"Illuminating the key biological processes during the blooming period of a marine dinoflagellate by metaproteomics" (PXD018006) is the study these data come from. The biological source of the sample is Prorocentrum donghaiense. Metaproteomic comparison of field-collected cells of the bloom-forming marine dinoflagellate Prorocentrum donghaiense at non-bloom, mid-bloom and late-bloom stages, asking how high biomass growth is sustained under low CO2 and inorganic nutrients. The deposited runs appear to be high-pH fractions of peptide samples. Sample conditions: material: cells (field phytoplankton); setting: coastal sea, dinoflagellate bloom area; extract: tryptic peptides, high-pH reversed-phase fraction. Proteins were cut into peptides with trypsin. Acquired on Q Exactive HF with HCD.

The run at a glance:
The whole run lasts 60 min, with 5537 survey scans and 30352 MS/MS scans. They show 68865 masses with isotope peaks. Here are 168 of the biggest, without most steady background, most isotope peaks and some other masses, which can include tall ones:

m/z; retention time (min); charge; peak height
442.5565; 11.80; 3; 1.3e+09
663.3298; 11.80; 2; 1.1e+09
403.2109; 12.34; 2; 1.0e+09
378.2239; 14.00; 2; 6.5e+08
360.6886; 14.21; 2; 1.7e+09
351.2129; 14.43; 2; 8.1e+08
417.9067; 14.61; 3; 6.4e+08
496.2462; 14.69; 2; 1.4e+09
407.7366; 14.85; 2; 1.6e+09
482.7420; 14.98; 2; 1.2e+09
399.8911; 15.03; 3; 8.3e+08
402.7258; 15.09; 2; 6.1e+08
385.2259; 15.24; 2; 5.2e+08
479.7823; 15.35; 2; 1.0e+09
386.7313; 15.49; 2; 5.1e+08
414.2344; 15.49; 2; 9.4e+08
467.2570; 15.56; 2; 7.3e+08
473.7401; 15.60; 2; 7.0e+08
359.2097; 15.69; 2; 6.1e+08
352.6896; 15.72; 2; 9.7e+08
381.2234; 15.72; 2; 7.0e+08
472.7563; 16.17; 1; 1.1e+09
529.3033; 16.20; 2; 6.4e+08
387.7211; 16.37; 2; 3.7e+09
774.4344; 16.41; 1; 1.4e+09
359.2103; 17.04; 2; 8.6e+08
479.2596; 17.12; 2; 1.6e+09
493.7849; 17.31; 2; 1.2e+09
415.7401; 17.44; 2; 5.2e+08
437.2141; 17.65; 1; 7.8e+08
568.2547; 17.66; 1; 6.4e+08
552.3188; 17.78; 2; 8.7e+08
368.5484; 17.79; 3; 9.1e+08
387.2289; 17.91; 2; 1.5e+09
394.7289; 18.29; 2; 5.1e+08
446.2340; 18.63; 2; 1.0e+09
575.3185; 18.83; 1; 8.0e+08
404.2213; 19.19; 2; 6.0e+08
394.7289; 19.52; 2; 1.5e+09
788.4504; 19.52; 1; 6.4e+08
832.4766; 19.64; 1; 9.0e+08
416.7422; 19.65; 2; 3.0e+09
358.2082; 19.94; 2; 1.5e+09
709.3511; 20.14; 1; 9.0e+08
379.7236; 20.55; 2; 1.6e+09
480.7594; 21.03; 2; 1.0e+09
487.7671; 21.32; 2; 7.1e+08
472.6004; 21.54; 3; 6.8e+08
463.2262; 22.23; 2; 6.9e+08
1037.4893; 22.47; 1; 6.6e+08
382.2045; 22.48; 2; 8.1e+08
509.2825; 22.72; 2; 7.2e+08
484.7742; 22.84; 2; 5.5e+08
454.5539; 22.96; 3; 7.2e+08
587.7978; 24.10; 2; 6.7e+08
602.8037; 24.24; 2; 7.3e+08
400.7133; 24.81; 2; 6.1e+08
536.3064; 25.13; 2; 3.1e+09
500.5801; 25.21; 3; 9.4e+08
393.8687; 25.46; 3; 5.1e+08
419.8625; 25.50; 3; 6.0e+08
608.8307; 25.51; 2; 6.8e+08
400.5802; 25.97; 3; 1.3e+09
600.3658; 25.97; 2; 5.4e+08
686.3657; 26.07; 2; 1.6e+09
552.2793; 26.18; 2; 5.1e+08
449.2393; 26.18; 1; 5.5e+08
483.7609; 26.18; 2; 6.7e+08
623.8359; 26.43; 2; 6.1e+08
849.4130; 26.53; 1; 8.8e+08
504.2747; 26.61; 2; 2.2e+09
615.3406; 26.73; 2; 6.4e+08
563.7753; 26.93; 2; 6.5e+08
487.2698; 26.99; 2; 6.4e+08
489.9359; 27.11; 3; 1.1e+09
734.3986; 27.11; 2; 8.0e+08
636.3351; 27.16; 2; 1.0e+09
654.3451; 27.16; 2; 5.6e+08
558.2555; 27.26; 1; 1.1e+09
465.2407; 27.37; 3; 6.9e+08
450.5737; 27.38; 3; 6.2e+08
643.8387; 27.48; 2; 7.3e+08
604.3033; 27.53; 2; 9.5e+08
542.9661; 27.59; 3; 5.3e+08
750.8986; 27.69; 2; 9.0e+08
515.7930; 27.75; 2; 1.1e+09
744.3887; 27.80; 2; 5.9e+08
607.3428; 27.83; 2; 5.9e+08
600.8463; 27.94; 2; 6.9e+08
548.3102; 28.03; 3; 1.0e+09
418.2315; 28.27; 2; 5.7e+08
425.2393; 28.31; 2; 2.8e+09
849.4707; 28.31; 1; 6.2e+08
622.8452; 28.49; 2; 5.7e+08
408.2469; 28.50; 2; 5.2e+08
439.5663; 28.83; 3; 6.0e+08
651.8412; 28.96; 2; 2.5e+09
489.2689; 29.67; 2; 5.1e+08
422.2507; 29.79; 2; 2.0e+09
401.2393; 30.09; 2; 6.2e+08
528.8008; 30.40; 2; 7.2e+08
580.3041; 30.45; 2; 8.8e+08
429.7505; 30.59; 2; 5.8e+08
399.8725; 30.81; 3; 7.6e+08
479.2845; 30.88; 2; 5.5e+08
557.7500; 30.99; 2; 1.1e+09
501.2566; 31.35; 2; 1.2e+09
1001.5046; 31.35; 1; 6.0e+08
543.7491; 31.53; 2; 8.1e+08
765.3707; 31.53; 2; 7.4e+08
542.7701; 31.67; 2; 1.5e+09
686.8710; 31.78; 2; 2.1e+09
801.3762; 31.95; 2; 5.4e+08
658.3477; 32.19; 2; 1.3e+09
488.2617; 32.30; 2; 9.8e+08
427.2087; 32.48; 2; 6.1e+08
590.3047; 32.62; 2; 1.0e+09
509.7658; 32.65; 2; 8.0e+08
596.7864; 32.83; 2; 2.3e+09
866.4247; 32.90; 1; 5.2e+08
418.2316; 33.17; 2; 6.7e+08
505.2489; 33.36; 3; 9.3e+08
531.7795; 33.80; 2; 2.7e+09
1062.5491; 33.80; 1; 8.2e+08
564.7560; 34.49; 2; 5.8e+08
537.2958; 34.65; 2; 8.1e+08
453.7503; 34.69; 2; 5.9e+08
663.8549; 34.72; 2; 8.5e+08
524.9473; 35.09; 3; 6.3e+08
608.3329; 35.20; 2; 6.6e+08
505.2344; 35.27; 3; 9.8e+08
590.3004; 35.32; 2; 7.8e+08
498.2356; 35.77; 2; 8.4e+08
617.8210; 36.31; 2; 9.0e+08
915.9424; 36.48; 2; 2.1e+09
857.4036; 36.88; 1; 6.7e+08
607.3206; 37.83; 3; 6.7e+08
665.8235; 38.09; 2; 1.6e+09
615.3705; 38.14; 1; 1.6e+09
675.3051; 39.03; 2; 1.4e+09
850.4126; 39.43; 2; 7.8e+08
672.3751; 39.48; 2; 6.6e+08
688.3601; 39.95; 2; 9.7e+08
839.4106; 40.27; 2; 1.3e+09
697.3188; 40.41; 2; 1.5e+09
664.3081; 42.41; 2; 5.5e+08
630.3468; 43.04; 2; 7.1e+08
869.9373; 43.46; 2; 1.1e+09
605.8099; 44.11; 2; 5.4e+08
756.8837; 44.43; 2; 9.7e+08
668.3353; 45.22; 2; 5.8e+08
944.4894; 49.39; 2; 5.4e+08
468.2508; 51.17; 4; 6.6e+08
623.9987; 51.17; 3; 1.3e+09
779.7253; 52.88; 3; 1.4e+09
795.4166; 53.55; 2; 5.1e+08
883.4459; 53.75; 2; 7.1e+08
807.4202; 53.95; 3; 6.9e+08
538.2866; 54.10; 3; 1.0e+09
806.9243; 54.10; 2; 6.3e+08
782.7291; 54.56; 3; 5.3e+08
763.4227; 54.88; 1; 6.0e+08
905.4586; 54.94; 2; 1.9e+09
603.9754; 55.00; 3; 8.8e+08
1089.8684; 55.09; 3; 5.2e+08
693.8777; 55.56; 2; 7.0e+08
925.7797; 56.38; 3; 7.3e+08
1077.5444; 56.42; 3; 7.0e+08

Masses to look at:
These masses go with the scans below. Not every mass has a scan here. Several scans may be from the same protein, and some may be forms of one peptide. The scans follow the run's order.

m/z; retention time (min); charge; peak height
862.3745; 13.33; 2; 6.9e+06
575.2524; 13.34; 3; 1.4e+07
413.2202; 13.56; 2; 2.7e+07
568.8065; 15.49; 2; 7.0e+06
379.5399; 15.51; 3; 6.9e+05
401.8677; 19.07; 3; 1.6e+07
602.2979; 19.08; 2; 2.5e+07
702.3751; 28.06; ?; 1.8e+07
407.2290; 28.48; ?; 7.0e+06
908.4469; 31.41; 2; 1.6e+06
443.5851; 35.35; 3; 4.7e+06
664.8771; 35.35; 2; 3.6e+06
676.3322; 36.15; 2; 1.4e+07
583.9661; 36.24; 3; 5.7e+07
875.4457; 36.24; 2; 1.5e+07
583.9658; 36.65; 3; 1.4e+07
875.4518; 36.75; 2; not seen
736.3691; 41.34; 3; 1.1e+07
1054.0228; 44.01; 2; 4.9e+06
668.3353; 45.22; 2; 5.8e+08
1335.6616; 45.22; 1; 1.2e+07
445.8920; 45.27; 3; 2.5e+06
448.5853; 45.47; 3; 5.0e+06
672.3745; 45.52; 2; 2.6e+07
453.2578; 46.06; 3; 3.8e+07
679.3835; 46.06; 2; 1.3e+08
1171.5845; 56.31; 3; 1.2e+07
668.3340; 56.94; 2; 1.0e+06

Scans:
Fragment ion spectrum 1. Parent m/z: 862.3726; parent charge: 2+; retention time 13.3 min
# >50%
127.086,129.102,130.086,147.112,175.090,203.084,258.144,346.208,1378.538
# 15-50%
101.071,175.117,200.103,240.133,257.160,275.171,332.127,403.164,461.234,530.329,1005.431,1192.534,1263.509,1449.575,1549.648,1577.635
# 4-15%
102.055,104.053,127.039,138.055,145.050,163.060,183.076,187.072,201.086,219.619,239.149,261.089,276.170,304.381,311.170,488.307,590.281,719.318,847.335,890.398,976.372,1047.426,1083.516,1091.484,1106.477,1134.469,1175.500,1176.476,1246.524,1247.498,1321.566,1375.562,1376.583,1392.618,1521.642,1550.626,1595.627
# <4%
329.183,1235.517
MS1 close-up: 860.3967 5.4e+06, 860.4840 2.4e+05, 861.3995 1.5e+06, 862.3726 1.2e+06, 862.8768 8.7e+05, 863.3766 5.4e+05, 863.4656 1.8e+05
Peaks accounted for:
* 147.11 = y1 +K
* 275.17 = y2 +Q
* 346.21 = y3 +A
* 461.23 = y4 +D
* 590.28 = y5 +E
* 719.32 = y6 +E
* 1091.48 = y9 +TRD
* 1192.53 = y10 +T
* 1392.62 = y12 +AE
* 203.08 = b2 +AM
* 332.13 = b3 +E
* 403.16 = b4 +A
* 890.40 = b8
* 1005.43 = b9 +D
* 1134.47 = b10 +E
* 1263.51 = b11 +E
* 1378.54 = b12 +D
* 1449.58 = b13 +A
* 1577.64 = b14 +Q
* 129.10 = y1-H2O
* 130.09 = y1-NH3
* 257.16 = y2-H2O
* 258.14 = y2-NH3
* 329.18 = y3-NH3
* 175.09 = a2
* 1106.48 = a10
* 1235.52 = a11
* 1549.65 = a14
* 183.08 = internal EA-H2O
* 187.07 = internal DA
* 200.10 = internal AQ
* 201.09 = internal EA
* 261.09 = internal ME
* 101.07 = immonium Q
* 102.06 = immonium E
* 104.05 = immonium M
Best hit: AMEAETTRDEEDAQK - 99%
Protein: a variant or close relative of Uncharacterized protein (PCOR1329_LOCUS51593, A0ABN9UW15, Prorocentrum cordatum)

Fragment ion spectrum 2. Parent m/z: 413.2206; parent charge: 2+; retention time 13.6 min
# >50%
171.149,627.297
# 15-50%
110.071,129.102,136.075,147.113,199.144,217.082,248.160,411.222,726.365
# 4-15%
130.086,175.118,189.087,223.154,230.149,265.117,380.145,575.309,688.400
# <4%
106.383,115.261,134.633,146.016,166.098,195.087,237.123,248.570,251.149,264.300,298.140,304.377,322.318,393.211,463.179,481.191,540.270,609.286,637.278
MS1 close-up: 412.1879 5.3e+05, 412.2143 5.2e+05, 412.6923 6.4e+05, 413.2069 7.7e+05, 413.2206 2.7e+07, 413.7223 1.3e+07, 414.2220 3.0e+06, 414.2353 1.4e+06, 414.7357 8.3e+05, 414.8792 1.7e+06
Peaks accounted for:
* 147.11 = y1 +K
* 248.16 = y2 +T
* 411.22 = y3 +Y
* 540.27 = y4 +E
* 627.30 = y5 +S
* 726.37 = y6 +V
* 199.14 = b2 +VV
* 129.10 = y1-H2O
* 130.09 = y1-NH3
* 230.15 = y2-H2O
* 393.21 = y3-H2O
* 609.29 = y5-H2O
* 171.15 = a2
* 189.09 = internal SE-CO
* 217.08 = internal SE
* 237.12 = internal YT-CO
* 265.12 = internal YT
* 380.15 = internal SEY
* 481.19 = internal SEYT
* 136.08 = immonium Y
Best hit: VVSEYTK - 98%
Protein: Glucosidase II beta subunit N-terminal domain-containing protein (PCOR1329_LOCUS56445, A0ABN9VB98, Prorocentrum cordatum)

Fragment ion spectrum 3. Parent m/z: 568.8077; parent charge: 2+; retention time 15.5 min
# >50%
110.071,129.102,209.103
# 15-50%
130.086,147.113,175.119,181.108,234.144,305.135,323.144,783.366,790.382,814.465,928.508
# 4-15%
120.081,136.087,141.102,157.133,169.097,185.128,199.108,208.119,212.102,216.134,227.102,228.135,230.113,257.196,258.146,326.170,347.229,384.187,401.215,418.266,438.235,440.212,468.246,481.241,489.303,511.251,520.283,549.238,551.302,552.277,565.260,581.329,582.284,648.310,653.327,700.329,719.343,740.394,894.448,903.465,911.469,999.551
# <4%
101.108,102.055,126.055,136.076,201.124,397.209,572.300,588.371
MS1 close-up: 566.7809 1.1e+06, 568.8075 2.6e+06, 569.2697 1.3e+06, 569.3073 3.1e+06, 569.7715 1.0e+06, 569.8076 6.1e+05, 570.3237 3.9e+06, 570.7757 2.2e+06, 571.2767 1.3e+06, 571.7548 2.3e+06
Peaks accounted for:
* 147.11 = y1 +K
* 234.14 = y2 +S
* 347.23 = y3 +I
* 418.27 = y4 +A
* 489.30 = y5 +A
* 588.37 = y6 +V
* 814.47 = y8 +PE
* 928.51 = y9 +N
* 999.55 = y10 +A
* 209.10 = b2 +HA
* 323.14 = b3 +N
* 549.24 = b5 +PE
* 648.31 = b6 +V
* 719.34 = b7 +A
* 790.38 = b8 +A
* 903.47 = b9 +I
* 129.10 = y1-H2O
* 130.09 = y1-NH3
* 216.13 = y2-H2O
* 305.14 = b3-H2O
* 181.11 = a2
* 157.13 = internal AI-CO
* 185.13 = internal AI
* 199.11 = internal PE-CO
* 201.12 = internal IS
* 212.10 = internal NP
* 227.10 = internal PE
* 326.17 = internal PEV
* 397.21 = internal PEVA
* 440.21 = internal NPEV
* 468.25 = internal PEVAA
* 581.33 = internal PEVAAI
* 101.11 = immonium K
* 102.06 = immonium E
* 110.07 = immonium H
Best hit: HANPEVAAISK - 99%
Protein: Uncharacterized protein (PCOR1329_LOCUS43330, A0ABN9TYR0, Prorocentrum cordatum)

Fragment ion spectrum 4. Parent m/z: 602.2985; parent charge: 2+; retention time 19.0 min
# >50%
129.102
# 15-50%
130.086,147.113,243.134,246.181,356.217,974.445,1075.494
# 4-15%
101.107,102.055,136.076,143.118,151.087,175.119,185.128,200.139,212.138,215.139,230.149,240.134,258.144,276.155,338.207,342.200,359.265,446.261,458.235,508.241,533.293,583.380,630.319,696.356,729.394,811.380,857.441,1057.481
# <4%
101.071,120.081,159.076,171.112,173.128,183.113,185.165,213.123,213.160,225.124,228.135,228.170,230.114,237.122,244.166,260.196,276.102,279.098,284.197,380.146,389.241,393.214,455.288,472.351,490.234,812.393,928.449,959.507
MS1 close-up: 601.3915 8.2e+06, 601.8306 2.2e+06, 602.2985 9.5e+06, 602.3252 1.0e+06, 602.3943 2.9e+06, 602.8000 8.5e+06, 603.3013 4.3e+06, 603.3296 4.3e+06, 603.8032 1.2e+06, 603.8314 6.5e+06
Peaks accounted for:
* 147.11 = y1 +K
* 276.16 = y2 +E
* 389.24 = y3 +L
* 446.26 = y4 +G
* 533.29 = y5 +S
* 696.36 = y6 +Y
* 811.38 = y7 +D
* 974.45 = y8 +Y
* 1075.49 = y9 +T
* 230.15 = b2 +KT
* 393.21 = b3 +Y
* 508.24 = b4 +D
* 928.45 = b8
* 1057.48 = b9 +E
* 129.10 = y1-H2O
* 130.09 = y1-NH3
* 258.14 = y2-H2O
* 212.14 = b2-H2O
* 213.12 = b2-NH3
* 490.23 = b4-H2O
* 101.11 = a1
* 380.15 = internal TYD
* 102.06 = immonium E
* 136.08 = immonium Y
Best hit: KTYDYSGLEK - 99%
Protein: Tudor domain-containing protein (PCOR1329_LOCUS56321, A0ABN9VAW3, Prorocentrum cordatum)

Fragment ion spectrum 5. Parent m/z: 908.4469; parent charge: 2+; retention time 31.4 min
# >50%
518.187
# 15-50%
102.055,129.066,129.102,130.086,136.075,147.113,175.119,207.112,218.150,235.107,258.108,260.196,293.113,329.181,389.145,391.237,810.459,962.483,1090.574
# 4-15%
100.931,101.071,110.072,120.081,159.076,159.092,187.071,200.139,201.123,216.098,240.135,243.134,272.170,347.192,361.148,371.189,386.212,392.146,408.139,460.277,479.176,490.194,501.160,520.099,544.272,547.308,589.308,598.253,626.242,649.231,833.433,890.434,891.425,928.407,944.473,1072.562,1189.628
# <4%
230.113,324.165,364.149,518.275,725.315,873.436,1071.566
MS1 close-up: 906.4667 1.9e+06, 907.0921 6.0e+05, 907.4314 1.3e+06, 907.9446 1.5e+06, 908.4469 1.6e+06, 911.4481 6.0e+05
Peaks accounted for:
* 147.11 = y1 +K
* 218.15 = y2 +A
* 347.19 = y3 +E
* 460.28 = y4 +I
* 547.31 = y5 +S
* 833.43 = y8 +TNA
* 962.48 = y9 +E
* 1090.57 = y10 +K
* 235.11 = b2 +AY
* 364.15 = b3 +E
* 479.18 = b4 +D
* 626.24 = b5 +F
* 725.32 = b6 +V
* 129.10 = y1-H2O
* 130.09 = y1-NH3
* 200.14 = y2-H2O
* 201.12 = y2-NH3
* 329.18 = y3-H2O
* 944.47 = y9-H2O
* 1072.56 = y10-H2O
* 207.11 = a2
* 598.25 = a5
* 392.15 = internal EDF
* 408.14 = internal YED
* 102.06 = immonium E
* 120.08 = immonium F
* 136.08 = immonium Y
Best hit: AYEDFVKETNASIEAK with an M+1 precursor - 99%
Protein: Uncharacterized protein (PCOR1329_LOCUS51593, A0ABN9UW15, Prorocentrum cordatum)

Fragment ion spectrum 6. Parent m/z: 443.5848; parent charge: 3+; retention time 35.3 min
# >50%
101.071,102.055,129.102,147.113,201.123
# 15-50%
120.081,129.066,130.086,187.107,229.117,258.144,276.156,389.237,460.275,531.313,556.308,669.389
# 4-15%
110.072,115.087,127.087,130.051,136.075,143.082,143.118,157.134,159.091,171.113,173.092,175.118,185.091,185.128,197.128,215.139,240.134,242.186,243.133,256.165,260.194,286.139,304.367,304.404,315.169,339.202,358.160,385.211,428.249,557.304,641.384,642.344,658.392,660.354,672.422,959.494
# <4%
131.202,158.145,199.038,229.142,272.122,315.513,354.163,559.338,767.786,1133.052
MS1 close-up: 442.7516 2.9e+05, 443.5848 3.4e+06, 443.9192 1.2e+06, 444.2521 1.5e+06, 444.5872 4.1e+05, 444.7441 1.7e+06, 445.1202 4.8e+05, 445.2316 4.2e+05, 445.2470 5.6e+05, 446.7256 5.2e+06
Peaks accounted for:
* 147.11 = y1 +K
* 276.16 = y2 +E
* 389.24 = y3 +L
* 460.28 = y4 +A
* 531.31 = y5 +A
* 660.35 = y6 +E
* 959.49 = y9 +ADL
* 129.07 = b2 +GA
* 556.31 = b6
* 669.39 = b7 +L
* 129.10 = y1-H2O
* 130.09 = y1-NH3
* 258.14 = y2-H2O
* 642.34 = y6-H2O
* 101.07 = a2
* 256.17 = internal AAL
* 272.12 = internal EAA
* 315.17 = internal KAD
* 358.16 = internal DLE
* 428.25 = internal LKAD
* 102.06 = immonium E
Best hit: GALKADLEAALEK - 99%
Protein: Dynein regulatory complex protein 10 (PCOR1329_LOCUS41678, A0ABN9TS66, Prorocentrum cordatum)

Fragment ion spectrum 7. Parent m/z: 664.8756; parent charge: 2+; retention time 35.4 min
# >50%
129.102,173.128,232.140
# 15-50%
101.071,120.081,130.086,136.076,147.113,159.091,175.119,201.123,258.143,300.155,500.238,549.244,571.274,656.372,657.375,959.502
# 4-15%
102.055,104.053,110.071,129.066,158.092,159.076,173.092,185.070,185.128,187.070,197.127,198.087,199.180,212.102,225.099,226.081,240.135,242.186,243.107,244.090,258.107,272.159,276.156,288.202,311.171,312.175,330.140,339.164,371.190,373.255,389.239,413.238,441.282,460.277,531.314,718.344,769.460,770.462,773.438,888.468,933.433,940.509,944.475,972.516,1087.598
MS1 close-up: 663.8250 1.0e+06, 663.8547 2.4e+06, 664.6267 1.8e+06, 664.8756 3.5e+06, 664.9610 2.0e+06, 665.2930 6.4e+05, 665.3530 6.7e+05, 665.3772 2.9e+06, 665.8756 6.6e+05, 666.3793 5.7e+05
Same neutral mass as scan 6, in a different charge state and at about the same time. Recurring here: that scan's b2, y1, y2, y3, y4, y5 and y9.
Peaks accounted for:
* 147.11 = y1 +K
* 276.16 = y2 +E
* 389.24 = y3 +L
* 460.28 = y4 +A
* 531.31 = y5 +A
* 773.44 = y7 +LE
* 888.47 = y8 +D
* 959.50 = y9 +A
* 1087.60 = y10 +K
* 129.07 = b2 +GA
* 441.28 = b5 +LKA
* 940.51 = b10
* 129.10 = y1-H2O
* 130.09 = y1-NH3
* 258.14 = y2-H2O
* 101.07 = a2
* 300.16 = internal ADL
* 102.06 = immonium E
Best hit: GALKADLEAALEK - 99%
Protein: Dynein regulatory complex protein 10 (PCOR1329_LOCUS41678, A0ABN9TS66, Prorocentrum cordatum)

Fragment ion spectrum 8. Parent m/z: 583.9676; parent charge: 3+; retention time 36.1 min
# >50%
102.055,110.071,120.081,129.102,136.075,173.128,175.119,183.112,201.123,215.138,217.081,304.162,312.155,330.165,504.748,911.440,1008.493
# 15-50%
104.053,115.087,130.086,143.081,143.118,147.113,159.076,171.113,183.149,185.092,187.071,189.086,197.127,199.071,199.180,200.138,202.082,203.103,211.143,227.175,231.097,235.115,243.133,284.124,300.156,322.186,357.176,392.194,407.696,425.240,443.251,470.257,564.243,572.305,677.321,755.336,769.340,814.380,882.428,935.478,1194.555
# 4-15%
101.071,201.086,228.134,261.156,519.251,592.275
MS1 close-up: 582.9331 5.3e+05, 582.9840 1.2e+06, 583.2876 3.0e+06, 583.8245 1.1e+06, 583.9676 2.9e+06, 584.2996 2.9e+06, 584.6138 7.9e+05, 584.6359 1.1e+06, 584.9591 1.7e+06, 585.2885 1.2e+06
Peaks accounted for:
* 175.12 = y1 +R
* 304.16 = y2 +E
* 564.24 = y4 +ME
* 677.32 = y5 +I
* 814.38 = y6 +H
* 407.70 = y6 2+
* 911.44 = y7 +P
* 1008.49 = y8 +P
* 504.75 = y8 2+
* 1194.56 = y10 +GE
* 201.12 = b2 +IS
* 330.17 = b3 +E
* 443.25 = b4 +L
* 183.11 = b2-H2O
* 312.16 = b3-H2O
* 425.24 = b4-H2O
* 173.13 = a2
* 143.12 = internal LG-CO
* 159.08 = internal GE-CO
* 171.11 = internal LG
* 187.07 = internal GE
* 189.09 = internal SE-CO
* 199.07 = internal SE-H2O
* 199.18 = internal LL-CO
* 215.14 = internal EL-CO
* 217.08 = internal SE
* 227.18 = internal LL
* 243.13 = internal EL
* 284.12 = internal GEP
* 300.16 = internal LGE
* 102.06 = immonium E
* 104.05 = immonium M
* 110.07 = immonium H
Best hit: ISELLGEPPHIMEER - 99%
Protein: GED domain-containing protein (PCOR1329_LOCUS62958, A0ABN9W4I1, Prorocentrum cordatum)

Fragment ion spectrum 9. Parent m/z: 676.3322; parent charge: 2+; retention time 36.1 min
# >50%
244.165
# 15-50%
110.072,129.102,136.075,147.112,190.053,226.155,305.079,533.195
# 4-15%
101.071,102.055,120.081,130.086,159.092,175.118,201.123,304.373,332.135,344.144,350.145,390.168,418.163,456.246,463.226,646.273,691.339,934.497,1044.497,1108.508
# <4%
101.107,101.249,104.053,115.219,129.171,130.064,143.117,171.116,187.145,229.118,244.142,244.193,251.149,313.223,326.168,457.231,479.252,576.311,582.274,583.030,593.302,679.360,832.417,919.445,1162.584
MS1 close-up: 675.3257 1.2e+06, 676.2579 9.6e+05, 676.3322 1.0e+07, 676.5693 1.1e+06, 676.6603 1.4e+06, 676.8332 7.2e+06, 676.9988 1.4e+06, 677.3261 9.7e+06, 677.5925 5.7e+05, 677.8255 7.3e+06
Peaks accounted for:
* 147.11 = y1 +K
* 244.17 = y2 +P
* 456.25 = y4 +PD
* 593.30 = y5 +H
* 934.50 = y8 +DLL
* 190.05 = b1 +(+42.01)-M(+15.99)
* 305.08 = b2 +D
* 418.16 = b3 +I
* 533.20 = b4 +D
* 646.27 = b5 +L
* 129.10 = y1-H2O
* 130.09 = y1-NH3
* 226.16 = y2-H2O
* 582.27 = b5-CH4SO
* 832.42 = b7-CH4SO
* 1044.50 = b9-CH4SO
* 390.17 = a3
* 201.12 = internal DI-CO
* 229.12 = internal DI
* 251.15 = internal LH
* 344.14 = internal DID
* 350.15 = internal HPD
* 457.23 = internal DIDL
* 463.23 = internal LHPD
* 101.11 = immonium K
* 104.05 = immonium M
* 110.07 = immonium H
Best hit: (+42.01)-M(+15.99)DIDLLHPDPK - 99%
Protein: 40S ribosomal protein S27 (PCOR1329_LOCUS83524, A0ABN9YC81, Prorocentrum cordatum)

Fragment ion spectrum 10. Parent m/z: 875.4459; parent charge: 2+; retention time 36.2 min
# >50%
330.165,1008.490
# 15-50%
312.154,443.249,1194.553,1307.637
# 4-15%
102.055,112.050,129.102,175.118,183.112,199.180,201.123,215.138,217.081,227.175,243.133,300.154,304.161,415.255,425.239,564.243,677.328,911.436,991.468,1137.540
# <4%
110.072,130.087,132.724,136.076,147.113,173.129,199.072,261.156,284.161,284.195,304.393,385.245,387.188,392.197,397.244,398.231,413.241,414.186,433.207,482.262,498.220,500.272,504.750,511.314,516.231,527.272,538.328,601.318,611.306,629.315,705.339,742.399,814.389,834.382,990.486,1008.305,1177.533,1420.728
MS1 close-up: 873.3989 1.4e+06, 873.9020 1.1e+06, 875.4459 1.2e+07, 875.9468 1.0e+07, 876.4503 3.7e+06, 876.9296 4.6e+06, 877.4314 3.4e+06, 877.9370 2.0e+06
The same neutral mass as scan 8, at another charge and at about the same time. Recurring here: that scan's y2, y4, y5, y6, y7, y8, y8 2+ and y10.
Peaks accounted for:
* 175.12 = y1 +R
* 304.16 = y2 +E
* 433.21 = y3 +E
* 564.24 = y4 +M
* 677.33 = y5 +I
* 814.39 = y6 +H
* 911.44 = y7 +P
* 1008.49 = y8 +P
* 504.75 = y8 2+
* 1137.54 = y9 +E
* 1194.55 = y10 +G
* 1307.64 = y11 +L
* 1420.73 = y12 +L
* 201.12 = b2 +IS
* 330.17 = b3 +E
* 443.25 = b4 +L
* 742.40 = b7 +LGE
* 990.49 = y8-H2O
* 991.47 = y8-NH3
* 1177.53 = y10-NH3
* 183.11 = b2-H2O
* 312.15 = b3-H2O
* 425.24 = b4-H2O
* 173.13 = a2
* 415.26 = a4
* 199.07 = internal SE-H2O
* 199.18 = internal LL-CO
* 215.14 = internal EL-CO
* 217.08 = internal SE
* 227.18 = internal LL
* 243.13 = internal EL
* 284.20 = internal LLG
* 300.15 = internal LGE
* 413.24 = internal ELLG
* 705.34 = internal PPHIME
* 102.06 = immonium E
* 110.07 = immonium H
Best hit: ISELLGEPPHIMEER - 99%
Protein: GED domain-containing protein (PCOR1329_LOCUS62958, A0ABN9W4I1, Prorocentrum cordatum)

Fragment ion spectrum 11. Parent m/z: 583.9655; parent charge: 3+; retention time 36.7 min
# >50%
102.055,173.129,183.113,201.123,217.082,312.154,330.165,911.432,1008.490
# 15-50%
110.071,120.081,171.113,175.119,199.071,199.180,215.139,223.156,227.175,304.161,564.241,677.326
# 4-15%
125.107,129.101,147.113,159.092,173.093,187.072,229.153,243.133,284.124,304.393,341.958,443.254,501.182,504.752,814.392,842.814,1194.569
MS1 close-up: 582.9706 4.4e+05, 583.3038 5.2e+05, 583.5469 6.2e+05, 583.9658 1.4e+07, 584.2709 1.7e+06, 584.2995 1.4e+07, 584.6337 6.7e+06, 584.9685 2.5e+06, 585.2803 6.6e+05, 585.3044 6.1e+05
The same neutral mass as scan 10, in a different charge state and at about the same time. Shared peaks include scan 10's y2, y4, y5, y6, y7, y8, y8 2+ and y10.
Peaks accounted for:
* 175.12 = y1 +R
* 304.16 = y2 +E
* 564.24 = y4 +ME
* 677.33 = y5 +I
* 814.39 = y6 +H
* 911.43 = y7 +P
* 1008.49 = y8 +P
* 504.75 = y8 2+
* 1194.57 = y10 +GE
* 201.12 = b2 +IS
* 330.17 = b3 +E
* 443.25 = b4 +L
* 183.11 = b2-H2O
* 312.15 = b3-H2O
* 173.13 = a2
* 171.11 = internal LG
* 187.07 = internal GE
* 199.07 = internal SE-H2O
* 199.18 = internal LL-CO
* 215.14 = internal EL-CO
* 217.08 = internal SE
* 227.18 = internal LL
* 243.13 = internal EL
* 284.12 = internal GEP
* 102.06 = immonium E
* 110.07 = immonium H
Best hit: ISELLGEPPHIMEER - 99%
Protein: GED domain-containing protein (PCOR1329_LOCUS62958, A0ABN9W4I1, Prorocentrum cordatum)

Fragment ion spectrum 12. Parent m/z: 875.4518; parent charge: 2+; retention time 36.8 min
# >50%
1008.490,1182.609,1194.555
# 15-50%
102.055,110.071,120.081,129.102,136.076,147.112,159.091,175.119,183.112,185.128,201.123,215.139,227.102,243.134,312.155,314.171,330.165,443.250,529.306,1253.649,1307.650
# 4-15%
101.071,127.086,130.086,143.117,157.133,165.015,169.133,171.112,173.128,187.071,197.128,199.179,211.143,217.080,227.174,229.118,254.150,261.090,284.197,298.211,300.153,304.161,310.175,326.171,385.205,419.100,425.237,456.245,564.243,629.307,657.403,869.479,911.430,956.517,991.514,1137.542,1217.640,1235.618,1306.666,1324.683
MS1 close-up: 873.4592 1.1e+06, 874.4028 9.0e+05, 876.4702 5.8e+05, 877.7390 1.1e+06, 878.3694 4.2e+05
Same neutral mass as scan 8, in a different charge state. Shared peaks include scan 8's b2, b3, b4, y1, y2, y4, y8 and y10.
Peaks accounted for:
* 175.12 = y1 +R
* 304.16 = y2 +E
* 564.24 = y4 +ME
* 1008.49 = y8
* 1137.54 = y9 +E
* 1194.56 = y10 +G
* 1307.65 = y11 +L
* 201.12 = b2 +IS
* 330.17 = b3 +E
* 443.25 = b4 +L
* 183.11 = b2-H2O
* 312.16 = b3-H2O
* 425.24 = b4-H2O
* 173.13 = a2
* 284.20 = internal LLG
* 300.15 = internal LGE
* 102.06 = immonium E
* 110.07 = immonium H
Best hit: ISELLGEPPHIMEER - 90%
Protein: GED domain-containing protein (PCOR1329_LOCUS62958, A0ABN9W4I1, Prorocentrum cordatum)

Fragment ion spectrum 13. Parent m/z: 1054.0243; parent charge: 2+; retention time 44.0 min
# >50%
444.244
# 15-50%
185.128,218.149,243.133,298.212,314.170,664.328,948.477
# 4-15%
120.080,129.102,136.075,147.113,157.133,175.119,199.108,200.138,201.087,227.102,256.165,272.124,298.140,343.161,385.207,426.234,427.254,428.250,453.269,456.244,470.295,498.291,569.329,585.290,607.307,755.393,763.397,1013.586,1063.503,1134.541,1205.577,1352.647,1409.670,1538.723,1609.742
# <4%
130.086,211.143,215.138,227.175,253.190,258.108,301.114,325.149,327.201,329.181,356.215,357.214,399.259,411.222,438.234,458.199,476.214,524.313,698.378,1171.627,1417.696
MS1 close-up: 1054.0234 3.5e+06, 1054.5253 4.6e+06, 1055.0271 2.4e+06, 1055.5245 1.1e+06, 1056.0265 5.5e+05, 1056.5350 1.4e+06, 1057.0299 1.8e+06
Peaks accounted for: -
Best hit: unassigned

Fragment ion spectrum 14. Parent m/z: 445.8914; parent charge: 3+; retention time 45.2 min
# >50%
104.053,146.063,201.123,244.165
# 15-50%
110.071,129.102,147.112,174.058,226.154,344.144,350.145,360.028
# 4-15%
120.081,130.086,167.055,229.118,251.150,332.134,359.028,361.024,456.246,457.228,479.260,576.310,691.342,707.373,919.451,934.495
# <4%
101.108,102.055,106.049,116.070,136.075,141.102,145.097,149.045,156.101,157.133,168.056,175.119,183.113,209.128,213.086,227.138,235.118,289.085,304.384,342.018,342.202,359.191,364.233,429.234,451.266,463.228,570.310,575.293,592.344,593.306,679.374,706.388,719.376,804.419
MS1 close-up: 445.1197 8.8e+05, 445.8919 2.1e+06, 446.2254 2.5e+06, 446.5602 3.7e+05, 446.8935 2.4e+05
Relative to scan 9, the neutral mass is about 16.00 Da lighter. The peaks in common include scan 9's y1, y2, y4, y5 and y8. Moved by the same mass: that scan's b1 to 174.06, b2 to 289.09.
Peaks accounted for:
* 147.11 = y1 +K
* 244.17 = y2 +P
* 359.19 = y3 +D
* 456.25 = y4 +P
* 593.31 = y5 +H
* 706.39 = y6 +L
* 934.50 = y8 +DL
* 174.06 = b1 +(+42.01)-M
* 289.09 = b2 +D
* 129.10 = y1-H2O
* 130.09 = y1-NH3
* 226.15 = y2-H2O
* 227.14 = y2-NH3
* 575.29 = y5-H2O
* 146.06 = a1
* 201.12 = internal DI-CO
* 213.09 = internal PD
* 229.12 = internal DI
* 235.12 = internal HP
* 251.15 = internal LH
* 342.20 = internal IDL
* 344.14 = internal DID
* 350.15 = internal HPD
* 364.23 = internal LLH
* 457.23 = internal DIDL
* 463.23 = internal LHPD
* 479.26 = internal DLLH
* 101.11 = immonium K
* 104.05 = immonium M
* 110.07 = immonium H
Best hit: (+42.01)-MDIDLLHPDPK - 99%
Protein: 40S ribosomal protein S27 (PCOR1329_LOCUS83524, A0ABN9YC81, Prorocentrum cordatum)

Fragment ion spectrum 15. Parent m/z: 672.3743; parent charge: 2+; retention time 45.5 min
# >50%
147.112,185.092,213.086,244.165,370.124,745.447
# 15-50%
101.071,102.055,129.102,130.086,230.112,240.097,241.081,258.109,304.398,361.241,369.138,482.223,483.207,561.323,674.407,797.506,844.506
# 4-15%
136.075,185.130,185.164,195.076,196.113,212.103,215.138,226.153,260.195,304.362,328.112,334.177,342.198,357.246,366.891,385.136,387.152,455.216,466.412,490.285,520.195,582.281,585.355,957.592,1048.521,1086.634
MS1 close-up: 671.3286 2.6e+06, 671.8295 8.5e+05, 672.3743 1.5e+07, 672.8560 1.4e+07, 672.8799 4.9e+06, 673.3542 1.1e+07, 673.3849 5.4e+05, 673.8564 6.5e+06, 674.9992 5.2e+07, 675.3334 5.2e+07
Peaks accounted for:
* 147.11 = y1 +K
* 260.20 = y2 +I
* 361.24 = y3 +T
* 490.29 = y4 +E
* 561.32 = y5 +A
* 674.41 = y6 +I
* 745.45 = y7 +A
* 844.51 = y8 +V
* 957.59 = y9 +L
* 1086.63 = y10 +E
* 258.11 = b2 +QE
* 387.15 = b3 +E
* 129.10 = y1-H2O
* 130.09 = y1-NH3
* 240.10 = b2-H2O
* 241.08 = b2-NH3
* 369.14 = b3-H2O
* 370.12 = b3-NH3
* 482.22 = b4-H2O
* 483.21 = b4-NH3
* 582.28 = b5-NH3
* 101.07 = a1
* 230.11 = a2
* 215.14 = internal TI
* 342.20 = internal ELV
* 102.06 = immonium E
Best hit: QEELVAIAETIK - 99%
Protein: Dynein regulatory complex protein 10 (PCOR1329_LOCUS41678, A0ABN9TS66, Prorocentrum cordatum)

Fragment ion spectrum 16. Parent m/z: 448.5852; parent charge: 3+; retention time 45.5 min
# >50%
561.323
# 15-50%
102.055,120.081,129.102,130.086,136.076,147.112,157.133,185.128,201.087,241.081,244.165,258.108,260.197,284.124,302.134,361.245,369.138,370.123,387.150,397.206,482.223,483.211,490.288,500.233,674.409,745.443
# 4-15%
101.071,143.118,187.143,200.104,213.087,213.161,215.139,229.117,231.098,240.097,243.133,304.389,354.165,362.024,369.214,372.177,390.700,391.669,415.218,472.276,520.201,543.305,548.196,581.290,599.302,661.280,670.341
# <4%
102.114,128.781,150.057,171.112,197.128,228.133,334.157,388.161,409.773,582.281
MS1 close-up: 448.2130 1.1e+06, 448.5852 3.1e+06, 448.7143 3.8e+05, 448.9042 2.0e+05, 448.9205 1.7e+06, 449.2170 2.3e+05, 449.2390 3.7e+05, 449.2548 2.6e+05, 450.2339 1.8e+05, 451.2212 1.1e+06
Same neutral mass as scan 15, in a different charge state and at about the same time. Recurring here: scan 15's b3, y1, y2, y3, y4, y5, y6 and y7.
Peaks accounted for:
* 147.11 = y1 +K
* 260.20 = y2 +I
* 361.25 = y3 +T
* 490.29 = y4 +E
* 561.32 = y5 +A
* 674.41 = y6 +I
* 745.44 = y7 +A
* 258.11 = b2 +QE
* 387.15 = b3 +E
* 500.23 = b4 +L
* 599.30 = b5 +V
* 670.34 = b6 +A
* 129.10 = y1-H2O
* 130.09 = y1-NH3
* 472.28 = y4-H2O
* 240.10 = b2-H2O
* 241.08 = b2-NH3
* 369.14 = b3-H2O
* 370.12 = b3-NH3
* 482.22 = b4-H2O
* 483.21 = b4-NH3
* 581.29 = b5-H2O
* 582.28 = b5-NH3
* 101.07 = a1
* 143.12 = internal VA-CO
* 157.13 = internal AI-CO
* 171.11 = internal VA
* 185.13 = internal AI
* 187.14 = internal TI-CO
* 197.13 = internal TI-H2O
* 201.09 = internal AE
* 213.09 = internal ET-H2O
* 213.16 = internal LV
* 215.14 = internal TI
* 231.10 = internal ET
* 243.13 = internal EL
* 284.12 = internal AET-H2O
* 302.13 = internal AET
* 354.17 = internal EEL-H2O
* 372.18 = internal EEL
* 415.22 = internal IAET
* 102.06 = immonium E
Best hit: QEELVAIAETIK - 99%
Protein: Dynein regulatory complex protein 10 (PCOR1329_LOCUS41678, A0ABN9TS66, Prorocentrum cordatum)

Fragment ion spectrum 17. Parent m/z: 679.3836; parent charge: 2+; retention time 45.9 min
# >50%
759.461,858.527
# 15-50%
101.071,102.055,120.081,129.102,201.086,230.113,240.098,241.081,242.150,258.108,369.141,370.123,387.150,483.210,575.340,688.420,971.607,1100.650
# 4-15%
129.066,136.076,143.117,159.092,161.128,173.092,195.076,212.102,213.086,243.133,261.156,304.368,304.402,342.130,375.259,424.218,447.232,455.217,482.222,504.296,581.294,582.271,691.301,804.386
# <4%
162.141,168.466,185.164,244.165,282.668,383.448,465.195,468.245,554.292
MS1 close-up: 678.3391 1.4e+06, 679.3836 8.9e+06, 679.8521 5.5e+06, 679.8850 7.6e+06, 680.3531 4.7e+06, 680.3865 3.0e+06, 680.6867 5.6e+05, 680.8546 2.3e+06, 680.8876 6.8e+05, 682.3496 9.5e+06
Peaks accounted for: -
Best hit: none found

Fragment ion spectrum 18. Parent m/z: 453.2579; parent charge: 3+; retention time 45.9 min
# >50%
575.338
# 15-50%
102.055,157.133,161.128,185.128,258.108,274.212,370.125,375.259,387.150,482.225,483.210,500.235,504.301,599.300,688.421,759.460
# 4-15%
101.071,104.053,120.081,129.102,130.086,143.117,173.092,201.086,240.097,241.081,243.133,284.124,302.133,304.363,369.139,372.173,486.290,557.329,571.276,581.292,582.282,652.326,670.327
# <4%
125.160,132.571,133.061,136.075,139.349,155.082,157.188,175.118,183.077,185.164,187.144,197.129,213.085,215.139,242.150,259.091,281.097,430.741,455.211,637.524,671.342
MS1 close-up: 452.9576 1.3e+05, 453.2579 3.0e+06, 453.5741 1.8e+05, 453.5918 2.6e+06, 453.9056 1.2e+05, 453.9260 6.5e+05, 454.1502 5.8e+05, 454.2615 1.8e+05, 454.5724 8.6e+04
Peaks accounted for: -
Best hit: no reliable match

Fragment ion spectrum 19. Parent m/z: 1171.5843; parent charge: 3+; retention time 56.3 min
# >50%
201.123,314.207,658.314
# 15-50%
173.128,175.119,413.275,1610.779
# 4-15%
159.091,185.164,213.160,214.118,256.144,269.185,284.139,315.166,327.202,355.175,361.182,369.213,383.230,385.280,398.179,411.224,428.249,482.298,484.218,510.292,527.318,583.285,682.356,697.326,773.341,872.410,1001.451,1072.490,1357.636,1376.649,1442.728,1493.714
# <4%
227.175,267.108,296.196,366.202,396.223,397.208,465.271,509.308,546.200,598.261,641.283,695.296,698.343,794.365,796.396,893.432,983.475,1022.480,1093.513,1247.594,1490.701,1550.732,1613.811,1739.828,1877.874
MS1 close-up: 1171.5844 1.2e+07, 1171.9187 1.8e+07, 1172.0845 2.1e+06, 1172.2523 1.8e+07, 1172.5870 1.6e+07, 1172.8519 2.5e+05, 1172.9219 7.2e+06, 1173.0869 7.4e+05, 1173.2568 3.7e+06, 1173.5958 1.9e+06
Peaks accounted for:
* 175.12 = y1 +R
* 361.18 = y3 +AD
* 658.31 = y6 +PAE
* 773.34 = y7 +D
* 872.41 = y8 +V
* 1001.45 = y9 +E
* 1072.49 = y10 +A
* 1357.64 = y12 +WV
* 1610.78 = y15 +PGV
* 1739.83 = y16 +E
* 1493.71 = y27 2+
* 1550.73 = y28 2+ +N
* 201.12 = b2 +SL
* 314.21 = b3 +L
* 413.28 = b4 +V
* 527.32 = b5 +N
* 641.28 = y6-NH3
* 296.20 = b3-H2O
* 509.31 = b5-H2O
* 510.29 = b5-NH3
* 173.13 = a2
* 385.28 = a4
* 185.16 = internal LV-CO
* 213.16 = internal LV
* 214.12 = internal VN
* 227.18 = internal LL
* 256.14 = internal PW-CO
* 267.11 = internal EH
* 284.14 = internal PW
* 327.20 = internal LVN
* 355.18 = internal PWA
* 398.18 = internal NPW
* 484.22 = internal PWAE
* 583.29 = internal PWAEV
* 682.36 = internal PWAEVV
* 159.09 = immonium W
Best hit: SLLVNPWAEVVVEAEHEPGVWVAEVDPAEADR - 90%
Protein: CN hydrolase domain-containing protein (PCOR1329_LOCUS10516, A0ABN9QE38, Prorocentrum cordatum)

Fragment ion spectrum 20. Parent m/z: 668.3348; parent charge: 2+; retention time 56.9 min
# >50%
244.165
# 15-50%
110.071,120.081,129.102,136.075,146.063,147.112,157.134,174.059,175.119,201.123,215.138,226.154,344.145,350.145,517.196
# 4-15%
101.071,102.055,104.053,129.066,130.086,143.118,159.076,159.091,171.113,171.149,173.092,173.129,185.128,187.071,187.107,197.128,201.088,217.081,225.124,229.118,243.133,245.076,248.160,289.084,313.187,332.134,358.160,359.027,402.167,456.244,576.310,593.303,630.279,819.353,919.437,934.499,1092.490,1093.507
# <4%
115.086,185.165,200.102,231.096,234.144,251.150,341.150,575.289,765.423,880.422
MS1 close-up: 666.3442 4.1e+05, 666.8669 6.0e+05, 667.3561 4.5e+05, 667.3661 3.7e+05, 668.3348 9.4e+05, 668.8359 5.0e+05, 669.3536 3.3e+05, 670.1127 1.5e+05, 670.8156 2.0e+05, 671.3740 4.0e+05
The same neutral mass as scan 14, in a different charge state, but 12 min later. The peaks in common include scan 14's b1, b2, y1, y2, y4, y5 and y8.
Peaks accounted for:
* 147.11 = y1 +K
* 244.17 = y2 +P
* 456.24 = y4 +PD
* 593.30 = y5 +H
* 934.50 = y8 +DLL
* 174.06 = b1 +(+42.01)-M
* 289.08 = b2 +D
* 402.17 = b3 +I
* 517.20 = b4 +D
* 630.28 = b5 +L
* 880.42 = b7 +LH
* 129.10 = y1-H2O
* 130.09 = y1-NH3
* 226.15 = y2-H2O
* 575.29 = y5-H2O
* 146.06 = a1
* 344.15 = internal DID
* 350.15 = internal HPD
* 104.05 = immonium M
* 110.07 = immonium H
Best hit: (+42.01)-MDIDLLHPDPK - 99%
Protein: 40S ribosomal protein S27 (PCOR1329_LOCUS83524, A0ABN9YC81, Prorocentrum cordatum)

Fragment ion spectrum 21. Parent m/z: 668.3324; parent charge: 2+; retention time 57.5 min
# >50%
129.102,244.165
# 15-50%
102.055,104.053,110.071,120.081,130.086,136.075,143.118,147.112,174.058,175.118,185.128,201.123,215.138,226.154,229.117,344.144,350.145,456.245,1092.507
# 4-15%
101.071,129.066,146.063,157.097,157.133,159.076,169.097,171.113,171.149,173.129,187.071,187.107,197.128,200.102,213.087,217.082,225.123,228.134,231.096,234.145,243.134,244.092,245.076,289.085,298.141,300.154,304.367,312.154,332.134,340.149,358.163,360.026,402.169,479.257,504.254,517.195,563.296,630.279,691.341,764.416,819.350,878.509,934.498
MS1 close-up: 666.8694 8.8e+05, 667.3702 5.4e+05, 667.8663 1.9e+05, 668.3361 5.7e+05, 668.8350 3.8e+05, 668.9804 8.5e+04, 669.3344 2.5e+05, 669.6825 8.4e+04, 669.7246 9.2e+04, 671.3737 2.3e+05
Same neutral mass as scan 14, at another charge, but 12 min later. The peaks in common include scan 14's b1, b2, y1, y2, y4 and y8.
Peaks accounted for:
* 147.11 = y1 +K
* 244.17 = y2 +P
* 456.25 = y4 +PD
* 934.50 = y8
* 174.06 = b1 +(+42.01)-M
* 289.09 = b2 +D
* 402.17 = b3 +I
* 517.20 = b4 +D
* 630.28 = b5 +L
* 1092.51 = b9
* 129.10 = y1-H2O
* 130.09 = y1-NH3
* 226.15 = y2-H2O
* 146.06 = a1
* 344.14 = internal DID
* 350.15 = internal HPD
* 479.26 = internal DLLH
* 104.05 = immonium M
* 110.07 = immonium H
Best hit: (+42.01)-MDIDLLHPDPK - 99%
Protein: 40S ribosomal protein S27 (PCOR1329_LOCUS83524, A0ABN9YC81, Prorocentrum cordatum)

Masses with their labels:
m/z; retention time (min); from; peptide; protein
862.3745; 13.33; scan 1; AMEAETTRDEEDAQK; a variant or close relative of Uncharacterized protein (A0ABN9UW15)
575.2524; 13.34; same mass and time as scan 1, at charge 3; AMEAETTRDEEDAQK; a variant or close relative of Uncharacterized protein (A0ABN9UW15)
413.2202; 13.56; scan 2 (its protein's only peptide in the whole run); VVSEYTK; Glucosidase II beta subunit N-terminal domain-containing protein (A0ABN9VB98) (rests on one peptide)
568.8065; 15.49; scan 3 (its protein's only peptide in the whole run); HANPEVAAISK; Uncharacterized protein (A0ABN9TYR0) (rests on one peptide)
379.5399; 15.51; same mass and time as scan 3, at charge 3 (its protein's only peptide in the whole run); HANPEVAAISK; Uncharacterized protein (A0ABN9TYR0) (rests on one peptide)
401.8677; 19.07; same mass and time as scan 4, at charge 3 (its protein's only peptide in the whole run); KTYDYSGLEK; Tudor domain-containing protein (A0ABN9VAW3) (rests on one peptide)
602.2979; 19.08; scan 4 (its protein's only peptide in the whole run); KTYDYSGLEK; Tudor domain-containing protein (A0ABN9VAW3) (rests on one peptide)
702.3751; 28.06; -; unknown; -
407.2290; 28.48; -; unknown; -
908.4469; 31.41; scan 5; AYEDFVKETNASIEAK with an M+1 precursor; Uncharacterized protein (A0ABN9UW15)
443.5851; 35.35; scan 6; GALKADLEAALEK; Dynein regulatory complex protein 10 (A0ABN9TS66)
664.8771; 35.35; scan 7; GALKADLEAALEK; Dynein regulatory complex protein 10 (A0ABN9TS66)
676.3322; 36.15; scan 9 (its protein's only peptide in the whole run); (+42.01)-M(+15.99)DIDLLHPDPK; 40S ribosomal protein S27 (A0ABN9YC81) (rests on one peptide)
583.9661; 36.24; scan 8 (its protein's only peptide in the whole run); ISELLGEPPHIMEER; GED domain-containing protein (A0ABN9W4I1) (rests on one peptide)
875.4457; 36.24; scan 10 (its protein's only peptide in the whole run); ISELLGEPPHIMEER; GED domain-containing protein (A0ABN9W4I1) (rests on one peptide)
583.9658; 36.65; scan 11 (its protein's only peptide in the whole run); ISELLGEPPHIMEER; GED domain-containing protein (A0ABN9W4I1) (rests on one peptide)
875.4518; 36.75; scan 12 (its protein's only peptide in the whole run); ISELLGEPPHIMEER; GED domain-containing protein (A0ABN9W4I1) (rests on one peptide)
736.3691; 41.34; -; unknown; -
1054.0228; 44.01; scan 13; unknown; -
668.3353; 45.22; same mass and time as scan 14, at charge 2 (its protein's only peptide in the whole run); (+42.01)-MDIDLLHPDPK; 40S ribosomal protein S27 (A0ABN9YC81) (rests on one peptide)
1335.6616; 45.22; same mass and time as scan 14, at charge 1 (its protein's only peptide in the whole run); (+42.01)-MDIDLLHPDPK; 40S ribosomal protein S27 (A0ABN9YC81) (rests on one peptide)
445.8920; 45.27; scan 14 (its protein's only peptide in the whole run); (+42.01)-MDIDLLHPDPK; 40S ribosomal protein S27 (A0ABN9YC81) (rests on one peptide)
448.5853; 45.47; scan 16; QEELVAIAETIK; Dynein regulatory complex protein 10 (A0ABN9TS66)
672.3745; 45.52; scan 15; QEELVAIAETIK; Dynein regulatory complex protein 10 (A0ABN9TS66)
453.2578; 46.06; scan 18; unknown; -
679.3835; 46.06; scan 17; unknown; -
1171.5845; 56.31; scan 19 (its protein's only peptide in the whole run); SLLVNPWAEVVVEAEHEPGVWVAEVDPAEADR; CN hydrolase domain-containing protein (A0ABN9QE38) (rests on one peptide)
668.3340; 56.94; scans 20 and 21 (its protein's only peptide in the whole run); (+42.01)-MDIDLLHPDPK; 40S ribosomal protein S27 (A0ABN9YC81) (rests on one peptide)

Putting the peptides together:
- Scans 1 and 5: 2 peptides of Uncharacterized protein (PCOR1329_LOCUS51593, A0ABN9UW15, Prorocentrum cordatum) or of its close relatives.
- Scans 6, 7, 15 and 16: 2 peptides of Dynein regulatory complex protein 10 (PCOR1329_LOCUS41678, A0ABN9TS66, Prorocentrum cordatum). These scans cover residues 94-105 and 402-414 of its 476 residues.